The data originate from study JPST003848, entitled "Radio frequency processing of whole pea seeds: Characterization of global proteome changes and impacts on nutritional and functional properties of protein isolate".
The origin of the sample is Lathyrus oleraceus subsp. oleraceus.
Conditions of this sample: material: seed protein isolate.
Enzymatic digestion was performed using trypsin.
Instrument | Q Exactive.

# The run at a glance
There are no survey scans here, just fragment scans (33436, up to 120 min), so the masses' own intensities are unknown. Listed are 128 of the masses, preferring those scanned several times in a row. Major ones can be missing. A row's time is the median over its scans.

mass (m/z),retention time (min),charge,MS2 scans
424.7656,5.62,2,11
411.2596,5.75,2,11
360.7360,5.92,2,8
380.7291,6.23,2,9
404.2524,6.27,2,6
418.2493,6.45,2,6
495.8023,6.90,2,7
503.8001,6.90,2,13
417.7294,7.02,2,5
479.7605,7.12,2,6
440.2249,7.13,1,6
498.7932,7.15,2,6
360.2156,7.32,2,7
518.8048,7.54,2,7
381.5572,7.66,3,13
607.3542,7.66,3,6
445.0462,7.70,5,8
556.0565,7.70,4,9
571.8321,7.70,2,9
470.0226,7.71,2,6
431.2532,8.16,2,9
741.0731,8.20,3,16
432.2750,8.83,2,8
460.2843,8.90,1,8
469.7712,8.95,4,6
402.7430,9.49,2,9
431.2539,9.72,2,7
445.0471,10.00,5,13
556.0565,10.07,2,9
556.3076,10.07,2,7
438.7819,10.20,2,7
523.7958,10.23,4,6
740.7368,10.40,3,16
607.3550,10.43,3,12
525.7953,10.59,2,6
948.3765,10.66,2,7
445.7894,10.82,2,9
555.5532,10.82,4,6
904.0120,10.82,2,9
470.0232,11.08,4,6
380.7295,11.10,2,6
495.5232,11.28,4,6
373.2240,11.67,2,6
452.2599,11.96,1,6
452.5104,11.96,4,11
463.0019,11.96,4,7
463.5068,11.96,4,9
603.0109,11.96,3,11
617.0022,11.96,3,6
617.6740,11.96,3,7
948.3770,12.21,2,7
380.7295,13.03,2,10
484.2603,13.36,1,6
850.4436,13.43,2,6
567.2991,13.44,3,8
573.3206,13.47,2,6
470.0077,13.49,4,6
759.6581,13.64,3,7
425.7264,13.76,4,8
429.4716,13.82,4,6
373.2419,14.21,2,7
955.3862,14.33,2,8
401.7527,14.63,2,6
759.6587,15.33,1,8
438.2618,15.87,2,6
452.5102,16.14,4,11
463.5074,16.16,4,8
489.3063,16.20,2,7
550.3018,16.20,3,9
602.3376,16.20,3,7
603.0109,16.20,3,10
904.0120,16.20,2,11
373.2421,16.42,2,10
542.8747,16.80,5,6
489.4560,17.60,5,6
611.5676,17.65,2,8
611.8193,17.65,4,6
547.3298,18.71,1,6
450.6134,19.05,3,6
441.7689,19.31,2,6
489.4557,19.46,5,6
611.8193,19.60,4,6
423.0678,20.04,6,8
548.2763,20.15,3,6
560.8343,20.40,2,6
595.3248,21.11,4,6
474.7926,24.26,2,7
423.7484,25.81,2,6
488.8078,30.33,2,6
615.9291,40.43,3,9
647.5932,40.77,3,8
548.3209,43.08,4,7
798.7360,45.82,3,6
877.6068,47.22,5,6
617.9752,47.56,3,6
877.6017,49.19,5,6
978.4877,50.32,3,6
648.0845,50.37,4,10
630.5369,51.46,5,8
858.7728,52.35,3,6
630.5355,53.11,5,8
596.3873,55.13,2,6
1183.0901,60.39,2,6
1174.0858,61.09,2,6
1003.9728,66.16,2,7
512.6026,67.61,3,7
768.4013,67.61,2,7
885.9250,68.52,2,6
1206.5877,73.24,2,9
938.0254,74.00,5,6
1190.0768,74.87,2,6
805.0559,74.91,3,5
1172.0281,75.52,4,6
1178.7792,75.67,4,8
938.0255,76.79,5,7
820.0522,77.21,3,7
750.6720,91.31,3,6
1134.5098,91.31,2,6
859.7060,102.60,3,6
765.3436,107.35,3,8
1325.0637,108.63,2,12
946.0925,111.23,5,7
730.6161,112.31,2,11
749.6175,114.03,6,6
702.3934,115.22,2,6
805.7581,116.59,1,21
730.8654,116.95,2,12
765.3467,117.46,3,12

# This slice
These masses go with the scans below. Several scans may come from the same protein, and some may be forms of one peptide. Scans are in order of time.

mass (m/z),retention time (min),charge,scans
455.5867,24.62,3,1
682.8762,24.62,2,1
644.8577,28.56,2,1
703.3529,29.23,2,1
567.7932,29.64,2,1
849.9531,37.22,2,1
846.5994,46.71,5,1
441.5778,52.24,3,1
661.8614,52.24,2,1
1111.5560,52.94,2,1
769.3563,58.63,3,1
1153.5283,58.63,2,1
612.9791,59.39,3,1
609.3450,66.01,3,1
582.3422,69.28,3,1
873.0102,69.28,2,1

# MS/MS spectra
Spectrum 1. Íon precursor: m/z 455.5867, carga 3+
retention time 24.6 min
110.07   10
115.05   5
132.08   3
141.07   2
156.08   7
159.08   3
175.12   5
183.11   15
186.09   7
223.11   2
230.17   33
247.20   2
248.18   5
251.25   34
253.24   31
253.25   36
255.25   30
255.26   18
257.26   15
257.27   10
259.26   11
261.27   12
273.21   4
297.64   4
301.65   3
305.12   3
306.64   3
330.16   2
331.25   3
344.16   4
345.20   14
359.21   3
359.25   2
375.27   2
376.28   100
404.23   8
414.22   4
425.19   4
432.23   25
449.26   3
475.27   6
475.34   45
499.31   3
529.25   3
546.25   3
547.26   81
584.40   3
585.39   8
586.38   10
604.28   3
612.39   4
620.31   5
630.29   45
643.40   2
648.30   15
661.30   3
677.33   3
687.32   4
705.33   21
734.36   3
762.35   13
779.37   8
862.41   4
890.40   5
Call: [+229.1629]-DSDTGGQVK[+229.1629] (0.99)
Ion assignments: 115.05 -> int GG, 141.07 -> int TG-H2O, 159.08 -> int TG, 186.09 -> int GQ, 230.17 -> whole tag, 345.20 -> b1, 359.25 -> y1-NH3, 376.28 -> y1, 404.23 -> a2, 414.22 -> b2-H2O, 432.23 -> b2, 475.34 -> y2, 529.25 -> b3-H2O, 547.26 -> b3, 585.39 -> y3-H2O, 586.38 -> y3-NH3, 620.31 -> a4, 630.29 -> b4-H2O, 643.40 -> y4-NH3, 648.30 -> b4, 677.33 -> a5, 687.32 -> b5-H2O, 705.33 -> b5, 734.36 -> a6, 762.35 -> b6, 862.41 -> a7, 890.40 -> b7

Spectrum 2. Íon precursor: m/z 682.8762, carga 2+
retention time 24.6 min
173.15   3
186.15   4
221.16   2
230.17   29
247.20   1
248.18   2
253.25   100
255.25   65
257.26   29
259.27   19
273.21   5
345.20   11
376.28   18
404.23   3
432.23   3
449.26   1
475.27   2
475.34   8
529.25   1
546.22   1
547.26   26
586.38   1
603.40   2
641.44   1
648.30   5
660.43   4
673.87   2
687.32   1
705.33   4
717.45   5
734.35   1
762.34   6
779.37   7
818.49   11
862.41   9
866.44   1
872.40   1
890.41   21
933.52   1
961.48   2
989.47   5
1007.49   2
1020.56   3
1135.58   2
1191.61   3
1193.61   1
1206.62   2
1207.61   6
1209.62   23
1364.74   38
The same neutral mass as scan 1, at another charge and at about the same time. Recurring here: scan 1's b2, b3, b4, b5, b6, b7, y1 and y2.
Call: [+229.1629]-DSDTGGQVK[+229.1629] (0.99)
Ion assignments: 230.17 -> whole tag, 345.20 -> b1, 376.28 -> y1, 404.23 -> a2, 432.23 -> b2, 475.34 -> y2, 529.25 -> b3-H2O, 547.26 -> b3, 586.38 -> y3-NH3, 603.40 -> y3, 648.30 -> b4, 660.43 -> y4, 673.87 -> p-H2O++, 687.32 -> b5-H2O, 705.33 -> b5, 717.45 -> y5, 734.35 -> a6, 762.34 -> b6, 818.49 -> y6, 862.41 -> a7, 872.40 -> b7-H2O, 890.41 -> b7, 933.52 -> y7, 961.48 -> a8, 989.47 -> b8, 1020.56 -> y8, 1364.74 -> p

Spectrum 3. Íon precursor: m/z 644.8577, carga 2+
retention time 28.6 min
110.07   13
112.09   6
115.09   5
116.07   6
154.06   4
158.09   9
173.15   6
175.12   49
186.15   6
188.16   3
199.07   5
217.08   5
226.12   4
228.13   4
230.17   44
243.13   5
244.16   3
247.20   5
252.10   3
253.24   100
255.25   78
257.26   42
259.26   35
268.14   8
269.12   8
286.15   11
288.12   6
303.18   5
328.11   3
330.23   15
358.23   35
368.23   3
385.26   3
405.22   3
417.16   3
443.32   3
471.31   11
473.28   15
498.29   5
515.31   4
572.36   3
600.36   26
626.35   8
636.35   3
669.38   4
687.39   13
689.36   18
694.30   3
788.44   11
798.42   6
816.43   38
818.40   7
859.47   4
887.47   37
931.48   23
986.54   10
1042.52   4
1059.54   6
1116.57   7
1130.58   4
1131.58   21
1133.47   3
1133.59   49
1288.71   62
Call: [+229.1629]-QLESEAVQR (0.99)
Ion assignments: 112.09 -> immonium R-NH3, 158.09 -> y1-NH3, 175.12 -> y1, 230.17 -> whole tag, 286.15 -> y2-NH3, 288.12 -> int SEA, 303.18 -> y2, 330.23 -> a1, 358.23 -> b1, 417.16 -> int ESEA, 443.32 -> a2, 471.31 -> b2, 473.28 -> y4, 572.36 -> a3, 600.36 -> b3, 636.35 -> p-NH3++, 669.38 -> b4-H2O, 687.39 -> b4, 689.36 -> y6, 788.44 -> a5, 798.42 -> b5-H2O, 816.43 -> b5, 818.40 -> y7, 859.47 -> a6, 887.47 -> b6, 931.48 -> y8, 986.54 -> b7, 1288.71 -> p

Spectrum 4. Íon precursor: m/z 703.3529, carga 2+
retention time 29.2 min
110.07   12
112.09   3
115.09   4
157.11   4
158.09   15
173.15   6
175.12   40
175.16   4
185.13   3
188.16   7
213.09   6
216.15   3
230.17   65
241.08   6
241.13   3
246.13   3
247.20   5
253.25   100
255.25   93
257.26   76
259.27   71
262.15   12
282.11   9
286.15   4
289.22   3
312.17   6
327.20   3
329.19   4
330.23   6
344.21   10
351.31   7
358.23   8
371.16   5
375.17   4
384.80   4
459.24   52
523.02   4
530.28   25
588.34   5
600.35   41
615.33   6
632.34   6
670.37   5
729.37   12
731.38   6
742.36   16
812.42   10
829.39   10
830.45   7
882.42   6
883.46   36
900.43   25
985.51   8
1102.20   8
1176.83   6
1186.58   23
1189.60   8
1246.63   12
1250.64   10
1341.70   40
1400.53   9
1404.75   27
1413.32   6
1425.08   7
Call: [+229.1629]-NDAPDSAIAM[+15.9949]R (0.85); else something unlisted (0.15)
Ion assignments: 112.09 -> immonium R-NH3, 157.11 -> y1-H2O, 158.09 -> y1-NH3, 175.12 -> y1, 230.17 -> whole tag, 329.19 -> y3-CH4SO, 344.21 -> b1, 459.24 -> b2, 530.28 -> b3, 600.35 -> y6-CH4SO, 742.36 -> b5, 812.42 -> y8-CH4SO, 829.39 -> b6, 882.42 -> b7-H2O, 883.46 -> y9-CH4SO, 900.43 -> b7

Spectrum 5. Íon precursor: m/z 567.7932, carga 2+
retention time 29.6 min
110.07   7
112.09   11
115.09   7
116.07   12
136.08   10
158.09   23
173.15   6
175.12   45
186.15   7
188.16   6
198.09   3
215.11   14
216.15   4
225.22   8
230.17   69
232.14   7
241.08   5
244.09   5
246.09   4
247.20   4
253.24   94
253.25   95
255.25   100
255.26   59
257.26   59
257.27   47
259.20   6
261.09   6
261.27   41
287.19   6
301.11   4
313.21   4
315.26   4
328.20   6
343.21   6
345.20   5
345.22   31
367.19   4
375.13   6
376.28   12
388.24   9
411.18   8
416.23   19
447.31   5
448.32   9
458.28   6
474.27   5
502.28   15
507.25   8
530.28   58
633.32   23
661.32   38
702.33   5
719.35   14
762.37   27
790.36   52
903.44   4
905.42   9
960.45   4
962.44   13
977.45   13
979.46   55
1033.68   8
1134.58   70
Call: [+229.1629]-GENMELGR (0.99)
Ion assignments: 112.09 -> immonium R-NH3, 158.09 -> y1-NH3, 175.12 -> y1, 215.11 -> y2-NH3, 230.17 -> whole tag, 232.14 -> y2, 259.20 -> a1, 287.19 -> b1, 328.20 -> y3-NH3, 345.22 -> y3, 375.13 -> int ENM, 388.24 -> a2, 416.23 -> b2, 474.27 -> y4, 502.28 -> a3, 530.28 -> b3, 633.32 -> a4, 661.32 -> b4, 702.33 -> y6-NH3, 719.35 -> y6, 762.37 -> a5, 790.36 -> b5, 903.44 -> b6, 1134.58 -> p

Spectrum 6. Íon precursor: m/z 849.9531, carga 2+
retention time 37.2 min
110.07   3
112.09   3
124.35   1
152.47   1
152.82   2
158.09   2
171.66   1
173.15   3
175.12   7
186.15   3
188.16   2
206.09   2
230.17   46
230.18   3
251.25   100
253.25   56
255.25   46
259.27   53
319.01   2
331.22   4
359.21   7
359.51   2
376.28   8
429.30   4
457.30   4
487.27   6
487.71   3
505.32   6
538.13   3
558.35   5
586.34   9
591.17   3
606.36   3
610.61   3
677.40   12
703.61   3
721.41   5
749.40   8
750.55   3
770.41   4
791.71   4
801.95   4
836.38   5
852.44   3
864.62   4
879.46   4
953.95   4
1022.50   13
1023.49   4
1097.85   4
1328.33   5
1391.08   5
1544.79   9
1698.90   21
Call: no reliable match

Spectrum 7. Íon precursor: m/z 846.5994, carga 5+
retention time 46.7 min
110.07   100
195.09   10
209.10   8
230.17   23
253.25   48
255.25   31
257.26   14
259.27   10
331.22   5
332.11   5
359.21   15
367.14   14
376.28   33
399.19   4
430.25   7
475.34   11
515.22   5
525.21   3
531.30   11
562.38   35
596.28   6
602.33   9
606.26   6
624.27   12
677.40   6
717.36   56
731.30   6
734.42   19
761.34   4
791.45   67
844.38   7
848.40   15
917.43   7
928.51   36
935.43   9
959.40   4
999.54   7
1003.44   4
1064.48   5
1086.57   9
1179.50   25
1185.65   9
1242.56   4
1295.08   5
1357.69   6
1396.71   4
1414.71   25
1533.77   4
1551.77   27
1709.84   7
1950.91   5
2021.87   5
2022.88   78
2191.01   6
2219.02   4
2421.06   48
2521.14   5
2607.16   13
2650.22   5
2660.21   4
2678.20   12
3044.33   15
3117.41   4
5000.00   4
Call: [+229.1629]-EATADMSEDLSEGERGDPVSDVSAHGGDVSAHGGDSVK[+229.1629] (0.99)
Ion assignments: 110.07 -> immonium H, 195.09 -> int HG, 209.10 -> int AH, 230.17 -> whole tag, 331.22 -> a1, 332.11 -> int SED, 359.21 -> b1, 367.14 -> int HGGD, 376.28 -> y1, 399.19 -> int DPVS, 430.25 -> b2, 475.34 -> y2, 531.30 -> b3, 562.38 -> y3, 602.33 -> b4, 677.40 -> y4, 717.36 -> b5, 734.42 -> y5, 791.45 -> y6, 848.40 -> b6, 917.43 -> b7-H2O, 928.51 -> y7, 935.43 -> b7, 999.54 -> y8, 1064.48 -> b8, 1086.57 -> y9, 1179.50 -> b9, 1185.65 -> y10, 1295.08 -> b23-H2O++, 1357.69 -> y12, 1396.71 -> y13-H2O, 1414.71 -> y13, 1533.77 -> y14-H2O, 1551.77 -> y14, 1709.84 -> y16, 2022.88 -> b17, 2421.06 -> b21, 2607.16 -> b23, 2650.22 -> a24, 2660.21 -> b24-H2O, 2678.20 -> b24, 3044.33 -> b28

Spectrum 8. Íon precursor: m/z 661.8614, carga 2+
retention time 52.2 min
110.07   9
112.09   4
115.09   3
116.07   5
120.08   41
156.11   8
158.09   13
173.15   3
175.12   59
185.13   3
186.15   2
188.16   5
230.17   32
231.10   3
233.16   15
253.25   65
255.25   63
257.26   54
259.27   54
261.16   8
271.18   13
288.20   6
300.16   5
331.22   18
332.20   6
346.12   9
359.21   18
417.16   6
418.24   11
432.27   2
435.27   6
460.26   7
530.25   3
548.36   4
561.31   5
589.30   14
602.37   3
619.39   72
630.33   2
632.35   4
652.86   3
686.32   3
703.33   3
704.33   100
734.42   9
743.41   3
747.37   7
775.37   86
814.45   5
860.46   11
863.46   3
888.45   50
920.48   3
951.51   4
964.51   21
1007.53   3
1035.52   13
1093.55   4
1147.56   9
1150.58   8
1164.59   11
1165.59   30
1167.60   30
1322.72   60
Call: [+229.1629]-ETEDALFLR (0.99)
Ion assignments: 112.09 -> immonium R-NH3, 120.08 -> immonium F, 158.09 -> y1-NH3, 175.12 -> y1, 185.13 -> int AL, 230.17 -> whole tag, 231.10 -> int TE, 233.16 -> int LF-CO, 261.16 -> int LF, 271.18 -> y2-NH3, 288.20 -> y2, 300.16 -> int DAL, 331.22 -> a1, 332.20 -> int ALF, 346.12 -> int TED, 359.21 -> b1, 417.16 -> int TEDA, 418.24 -> y3-NH3, 432.27 -> a2, 435.27 -> y3, 460.26 -> b2, 548.36 -> y4, 561.31 -> a3, 589.30 -> b3, 602.37 -> y5-NH3, 619.39 -> y5, 652.86 -> p-H2O++, 686.32 -> b4-H2O, 704.33 -> b4, 734.42 -> y6, 747.37 -> a5, 775.37 -> b5, 860.46 -> a6, 863.46 -> y7, 888.45 -> b6, 964.51 -> y8, 1007.53 -> a7, 1035.52 -> b7, 1322.72 -> p

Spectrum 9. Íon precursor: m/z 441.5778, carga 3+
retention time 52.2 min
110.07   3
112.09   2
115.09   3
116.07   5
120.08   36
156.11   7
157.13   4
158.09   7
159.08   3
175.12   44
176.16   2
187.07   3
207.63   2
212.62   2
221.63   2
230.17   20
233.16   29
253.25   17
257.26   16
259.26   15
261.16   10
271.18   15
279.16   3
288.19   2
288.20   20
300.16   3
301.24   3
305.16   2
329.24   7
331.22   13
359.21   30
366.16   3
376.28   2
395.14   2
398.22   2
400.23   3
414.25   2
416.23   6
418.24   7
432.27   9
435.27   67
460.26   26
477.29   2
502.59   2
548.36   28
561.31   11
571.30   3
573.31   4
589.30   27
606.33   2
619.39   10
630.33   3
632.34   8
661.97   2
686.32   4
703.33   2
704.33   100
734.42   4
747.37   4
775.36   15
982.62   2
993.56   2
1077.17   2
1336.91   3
Same neutral mass as scan 8, in a different charge state and at about the same time. Recurring here: that scan's b4, b5, y1, y2, y3, y4, y5 and y6.
Call: [+229.1629]-ETEDALFLR (0.99)
Ion assignments: 112.09 -> immonium R-NH3, 120.08 -> immonium F, 158.09 -> y1-NH3, 159.08 -> int DA-CO, 175.12 -> y1, 187.07 -> int DA, 230.17 -> whole tag, 233.16 -> int LF-CO, 261.16 -> int LF, 271.18 -> y2-NH3, 288.20 -> y2, 300.16 -> int DAL, 331.22 -> a1, 359.21 -> b1, 418.24 -> y3-NH3, 432.27 -> a2, 435.27 -> y3, 460.26 -> b2, 548.36 -> y4, 561.31 -> a3, 571.30 -> b3-H2O, 589.30 -> b3, 619.39 -> y5, 686.32 -> b4-H2O, 704.33 -> b4, 734.42 -> y6, 747.37 -> a5, 775.36 -> b5

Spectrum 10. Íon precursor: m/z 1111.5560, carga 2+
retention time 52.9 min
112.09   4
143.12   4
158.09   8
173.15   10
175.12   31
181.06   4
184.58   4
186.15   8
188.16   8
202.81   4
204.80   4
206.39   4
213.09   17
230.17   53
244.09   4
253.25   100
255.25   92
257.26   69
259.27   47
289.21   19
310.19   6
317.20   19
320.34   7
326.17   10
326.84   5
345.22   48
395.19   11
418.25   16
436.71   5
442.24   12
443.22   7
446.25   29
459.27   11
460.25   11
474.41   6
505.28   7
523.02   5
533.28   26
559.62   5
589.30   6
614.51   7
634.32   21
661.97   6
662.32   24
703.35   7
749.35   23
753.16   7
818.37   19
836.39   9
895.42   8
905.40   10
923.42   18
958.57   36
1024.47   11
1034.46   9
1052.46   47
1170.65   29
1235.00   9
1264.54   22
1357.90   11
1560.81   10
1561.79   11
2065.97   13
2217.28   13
Call: [+229.1629]-SESESSSEPDLSVTVNGLR (0.99)
Ion assignments: 112.09 -> immonium R-NH3, 158.09 -> y1-NH3, 175.12 -> y1, 213.09 -> int PD, 230.17 -> whole tag, 289.21 -> a1, 317.20 -> b1, 326.17 -> int PDL, 345.22 -> y3, 418.25 -> a2, 442.24 -> y4-NH3, 446.25 -> b2, 459.27 -> y4, 505.28 -> a3, 533.28 -> b3, 634.32 -> a4, 662.32 -> b4, 749.35 -> b5, 818.37 -> b6-H2O, 836.39 -> b6, 895.42 -> a7, 905.40 -> b7-H2O, 923.42 -> b7, 958.57 -> y9, 1024.47 -> a8, 1034.46 -> b8-H2O, 1052.46 -> b8, 1170.65 -> y11, 1264.54 -> b10

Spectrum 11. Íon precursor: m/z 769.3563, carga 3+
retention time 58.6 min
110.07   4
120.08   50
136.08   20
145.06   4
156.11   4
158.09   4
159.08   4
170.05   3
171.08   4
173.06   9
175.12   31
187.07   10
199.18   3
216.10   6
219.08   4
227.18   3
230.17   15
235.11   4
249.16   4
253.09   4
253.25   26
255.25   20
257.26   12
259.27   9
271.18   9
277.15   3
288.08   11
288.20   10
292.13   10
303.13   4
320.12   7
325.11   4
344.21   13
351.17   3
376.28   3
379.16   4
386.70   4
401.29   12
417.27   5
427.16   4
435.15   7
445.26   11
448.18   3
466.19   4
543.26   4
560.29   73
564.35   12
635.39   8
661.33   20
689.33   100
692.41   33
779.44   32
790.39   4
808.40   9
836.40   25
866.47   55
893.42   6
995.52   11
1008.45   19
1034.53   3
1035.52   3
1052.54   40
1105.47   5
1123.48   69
Call: [+229.1629]-NTDEFGDDMGESSGAYIIR (0.99)
Ion assignments: 120.08 -> immonium F, 136.08 -> immonium Y, 145.06 -> int SG, 158.09 -> y1-NH3, 159.08 -> int GE-CO, 173.06 -> int GD, 175.12 -> y1, 187.07 -> int GE, 199.18 -> int II-CO, 216.10 -> int SGA, 227.18 -> int II, 230.17 -> whole tag, 235.11 -> int AY, 249.16 -> int YI-CO, 271.18 -> y2-NH3, 277.15 -> int YI, 288.08 -> int GDD, 288.20 -> y2, 292.13 -> int GAY, 303.13 -> int SSGA, 320.12 -> int FGD, 344.21 -> b1, 379.16 -> int SGAY, 401.29 -> y3, 417.27 -> a2, 435.15 -> int FGDD, 445.26 -> b2, 543.26 -> b3-NH3, 560.29 -> b3, 564.35 -> y4, 635.39 -> y5, 661.33 -> a4, 689.33 -> b4, 692.41 -> y6, 779.44 -> y7, 808.40 -> a5, 836.40 -> b5, 866.47 -> y8, 893.42 -> b6, 995.52 -> y9, 1008.45 -> b7, 1034.53 -> y10-H2O, 1052.54 -> y10, 1105.47 -> b8-H2O, 1123.48 -> b8

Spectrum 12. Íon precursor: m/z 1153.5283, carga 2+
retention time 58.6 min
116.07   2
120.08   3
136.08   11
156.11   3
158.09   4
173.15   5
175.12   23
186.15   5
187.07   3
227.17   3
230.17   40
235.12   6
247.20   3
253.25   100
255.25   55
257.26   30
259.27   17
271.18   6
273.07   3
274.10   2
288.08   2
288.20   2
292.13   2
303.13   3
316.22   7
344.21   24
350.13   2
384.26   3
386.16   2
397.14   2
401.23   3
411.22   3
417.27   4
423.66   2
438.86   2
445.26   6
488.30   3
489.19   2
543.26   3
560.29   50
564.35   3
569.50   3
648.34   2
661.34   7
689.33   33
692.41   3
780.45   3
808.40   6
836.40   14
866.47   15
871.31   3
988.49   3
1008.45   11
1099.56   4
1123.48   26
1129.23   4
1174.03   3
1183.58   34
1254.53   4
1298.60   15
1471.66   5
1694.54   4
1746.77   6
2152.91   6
Same neutral mass as scan 11, at another charge and at about the same time. Shared peaks include that scan's b5, b7, b8, y1, y2, y4, y6 and y8.
Call: [+229.1629]-NTDEFGDDMGESSGAYIIR (0.99)
Ion assignments: 120.08 -> immonium F, 136.08 -> immonium Y, 158.09 -> y1-NH3, 175.12 -> y1, 187.07 -> int GE, 227.17 -> int II, 230.17 -> whole tag, 271.18 -> y2-NH3, 274.10 -> int GES, 288.08 -> int GDD, 288.20 -> y2, 292.13 -> int GAY, 303.13 -> int SSGA, 316.22 -> a1, 344.21 -> b1, 384.26 -> y3-NH3, 417.27 -> a2, 445.26 -> b2, 543.26 -> b3-NH3, 560.29 -> b3, 564.35 -> y4, 661.34 -> a4, 689.33 -> b4, 692.41 -> y6, 808.40 -> a5, 836.40 -> b5, 866.47 -> y8, 1008.45 -> b7, 1123.48 -> b8, 1183.58 -> y11, 1298.60 -> y12, 1746.77 -> y16

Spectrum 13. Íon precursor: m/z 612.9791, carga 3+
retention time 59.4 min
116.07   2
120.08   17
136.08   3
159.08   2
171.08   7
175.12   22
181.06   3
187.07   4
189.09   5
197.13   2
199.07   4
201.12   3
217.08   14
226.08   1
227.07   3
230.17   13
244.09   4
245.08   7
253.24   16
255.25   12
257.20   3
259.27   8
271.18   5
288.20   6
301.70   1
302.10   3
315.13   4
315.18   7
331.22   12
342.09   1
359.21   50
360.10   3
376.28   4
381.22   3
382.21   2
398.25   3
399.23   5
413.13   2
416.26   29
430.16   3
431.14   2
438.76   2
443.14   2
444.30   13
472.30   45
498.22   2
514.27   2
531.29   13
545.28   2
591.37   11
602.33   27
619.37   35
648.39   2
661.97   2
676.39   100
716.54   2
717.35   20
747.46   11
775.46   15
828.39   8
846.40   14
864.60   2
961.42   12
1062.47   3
Call: [+229.1629]-EIFGVTDEDADQLR (0.99)
Ion assignments: 120.08 -> immonium F, 159.08 -> int DA-CO, 175.12 -> y1, 187.07 -> int DA, 189.09 -> int TD-CO, 199.07 -> int TD-H2O, 201.12 -> int VT, 217.08 -> int TD, 227.07 -> int DE-H2O, 230.17 -> whole tag, 244.09 -> int DQ, 245.08 -> int DE, 271.18 -> y2-NH3, 288.20 -> y2, 302.10 -> int DAD, 315.13 -> int ADQ, 331.22 -> a1, 342.09 -> int DED-H2O, 359.21 -> b1, 360.10 -> int DED, 398.25 -> y3-H2O, 399.23 -> y3-NH3, 416.26 -> y3, 430.16 -> int DADQ, 431.14 -> int DEDA, 444.30 -> a2, 472.30 -> b2, 514.27 -> y4-NH3, 531.29 -> y4, 591.37 -> a3, 602.33 -> y5, 619.37 -> b3, 648.39 -> a4, 676.39 -> b4, 717.35 -> y6, 747.46 -> a5, 775.46 -> b5, 828.39 -> y7-H2O, 846.40 -> y7, 961.42 -> y8, 1062.47 -> y9

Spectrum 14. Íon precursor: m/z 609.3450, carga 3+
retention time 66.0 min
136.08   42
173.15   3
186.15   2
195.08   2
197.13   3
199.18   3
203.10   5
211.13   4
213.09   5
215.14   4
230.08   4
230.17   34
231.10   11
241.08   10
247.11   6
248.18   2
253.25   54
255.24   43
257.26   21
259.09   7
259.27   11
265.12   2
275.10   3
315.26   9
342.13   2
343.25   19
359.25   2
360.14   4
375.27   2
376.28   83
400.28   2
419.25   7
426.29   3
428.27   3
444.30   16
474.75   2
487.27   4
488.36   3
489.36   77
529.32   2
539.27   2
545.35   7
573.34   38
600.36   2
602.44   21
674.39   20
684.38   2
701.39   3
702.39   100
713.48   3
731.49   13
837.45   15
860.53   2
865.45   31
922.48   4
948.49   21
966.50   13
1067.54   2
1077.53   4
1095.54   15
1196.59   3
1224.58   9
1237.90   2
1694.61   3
Call: [+229.1629]-LTEEYTEELLK[+229.1629] (0.99)
Ion assignments: 136.08 -> immonium Y, 203.10 -> int TE-CO, 213.09 -> int TE-H2O, 230.17 -> whole tag, 231.10 -> int TE, 241.08 -> int EE-H2O, 247.11 -> int YT-H2O, 259.09 -> int EE, 265.12 -> int YT, 315.26 -> a1, 342.13 -> int TEE-H2O, 343.25 -> b1, 359.25 -> y1-NH3, 360.14 -> int TEE, 376.28 -> y1, 426.29 -> b2-H2O, 444.30 -> b2, 489.36 -> y2, 545.35 -> a3, 573.34 -> b3, 602.44 -> y3, 674.39 -> a4, 684.38 -> b4-H2O, 702.39 -> b4, 713.48 -> y4-H2O, 731.49 -> y4, 837.45 -> a5, 860.53 -> y5, 865.45 -> b5, 948.49 -> b6-H2O, 966.50 -> b6, 1077.53 -> b7-H2O, 1095.54 -> b7, 1196.59 -> a8, 1224.58 -> b8

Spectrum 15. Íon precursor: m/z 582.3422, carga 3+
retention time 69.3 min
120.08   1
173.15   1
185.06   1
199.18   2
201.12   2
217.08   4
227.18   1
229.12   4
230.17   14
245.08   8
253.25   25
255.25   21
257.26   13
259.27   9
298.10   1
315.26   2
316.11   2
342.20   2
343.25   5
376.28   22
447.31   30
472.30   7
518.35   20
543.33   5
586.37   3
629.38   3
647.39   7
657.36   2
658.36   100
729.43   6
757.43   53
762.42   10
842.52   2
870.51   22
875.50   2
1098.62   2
Call: [+229.1629]-LEADVLLDEAAK[+229.1629] (0.99)
Ion assignments: 199.18 -> int LL-CO, 201.12 -> int LD-CO, 217.08 -> int DE-CO, 227.18 -> int LL, 229.12 -> int LD, 230.17 -> whole tag, 245.08 -> int DE, 298.10 -> int EAD-H2O, 315.26 -> a1, 316.11 -> int EAD, 342.20 -> int LLD, 343.25 -> b1, 376.28 -> y1, 447.31 -> y2, 472.30 -> b2, 518.35 -> y3, 543.33 -> b3, 629.38 -> y4-H2O, 647.39 -> y4, 658.36 -> b4, 729.43 -> a5, 757.43 -> b5, 762.42 -> y5, 842.52 -> a6, 870.51 -> b6, 875.50 -> y6, 1098.62 -> b8

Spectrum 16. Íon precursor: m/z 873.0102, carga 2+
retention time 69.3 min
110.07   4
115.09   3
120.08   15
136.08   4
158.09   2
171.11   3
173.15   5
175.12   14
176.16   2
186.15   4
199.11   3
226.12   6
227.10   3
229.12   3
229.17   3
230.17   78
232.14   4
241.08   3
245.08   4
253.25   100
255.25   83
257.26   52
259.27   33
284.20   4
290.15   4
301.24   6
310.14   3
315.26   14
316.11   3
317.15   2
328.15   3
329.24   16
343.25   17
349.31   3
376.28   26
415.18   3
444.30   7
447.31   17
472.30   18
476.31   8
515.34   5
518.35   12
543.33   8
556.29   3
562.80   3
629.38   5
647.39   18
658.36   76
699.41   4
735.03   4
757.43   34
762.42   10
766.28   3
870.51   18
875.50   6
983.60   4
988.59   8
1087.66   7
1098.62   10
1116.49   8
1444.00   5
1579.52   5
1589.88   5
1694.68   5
Same neutral mass as scan 15, at another charge and at about the same time. Recurring here: that scan's b6, b8, y1, y2, y3, y4, y5 and y6.
Call: [+229.1629]-LEADVLLDEAAK[+229.1629] (0.99)
Ion assignments: 230.17 -> whole tag, 315.26 -> a1, 316.11 -> int EAD, 343.25 -> b1, 376.28 -> y1, 415.18 -> int EADV, 444.30 -> a2, 447.31 -> y2, 472.30 -> b2, 515.34 -> a3, 518.35 -> y3, 543.33 -> b3, 629.38 -> y4-H2O, 647.39 -> y4, 658.36 -> b4, 757.43 -> b5, 762.42 -> y5, 870.51 -> b6, 875.50 -> y6, 983.60 -> b7, 988.59 -> y7, 1087.66 -> y8, 1098.62 -> b8

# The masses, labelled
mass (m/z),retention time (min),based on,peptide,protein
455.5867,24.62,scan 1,[+229.1629]-DSDTGGQVK[+229.1629],Sucrose-phosphate synthase (A0A9D4X7K4)
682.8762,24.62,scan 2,[+229.1629]-DSDTGGQVK[+229.1629],Sucrose-phosphate synthase (A0A9D4X7K4)
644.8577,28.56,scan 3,[+229.1629]-QLESEAVQR,Sucrose-phosphate synthase (A0A9D4X7K4)
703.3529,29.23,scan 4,[+229.1629]-NDAPDSAIAM[+15.9949]R,CBM20 domain-containing protein (A0A9D4WIK2)
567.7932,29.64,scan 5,[+229.1629]-GENMELGR,Sucrose-phosphate synthase (A0A9D4X7K4)
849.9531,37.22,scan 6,no label,-
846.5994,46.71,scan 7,[+229.1629]-EATADMSEDLSEGERGDPVSDVSAHGGDVSAHGGDSVK[+229.1629],Sucrose-phosphate synthase (A0A9D4X7K4)
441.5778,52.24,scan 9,[+229.1629]-ETEDALFLR,HSP22
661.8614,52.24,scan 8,[+229.1629]-ETEDALFLR,HSP22
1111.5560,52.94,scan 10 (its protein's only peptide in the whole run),[+229.1629]-SESESSSEPDLSVTVNGLR,dihydropyrimidine dehydrogenase (NADP(+)) (A0A9D4YPW3) (rests on one peptide)
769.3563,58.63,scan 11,[+229.1629]-NTDEFGDDMGESSGAYIIR,Sucrose-phosphate synthase (A0A9D4X7K4)
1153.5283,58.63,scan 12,[+229.1629]-NTDEFGDDMGESSGAYIIR,Sucrose-phosphate synthase (A0A9D4X7K4)
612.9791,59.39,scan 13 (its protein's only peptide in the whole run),[+229.1629]-EIFGVTDEDADQLR,Armadillo-like repeats domain-containing protein (A0A9D4W7Y8) (rests on one peptide)
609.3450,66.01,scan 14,[+229.1629]-LTEEYTEELLK[+229.1629],CBM20 domain-containing protein (A0A9D4WIK2)
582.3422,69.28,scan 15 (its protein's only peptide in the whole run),[+229.1629]-LEADVLLDEAAK[+229.1629],Protein DJ-1 B (A0A9D4X3Y5) (rests on one peptide)
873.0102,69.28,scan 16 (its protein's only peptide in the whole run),[+229.1629]-LEADVLLDEAAK[+229.1629],Protein DJ-1 B (A0A9D4X3Y5) (rests on one peptide)

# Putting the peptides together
- Scans 1, 2, 3, 5, 7, 11 and 12: 5 peptides of Sucrose-phosphate synthase (KIW84_041248, A0A9D4X7K4). These scans cover residues 90-98, 112-149, 186-202 and 247-265 of its 1065 residues.
- Scans 4 and 14: 2 peptides of CBM20 domain-containing protein (KIW84_066600, A0A9D4WIK2). These scans cover residues 501-511 and 623-633 of its 1172 residues.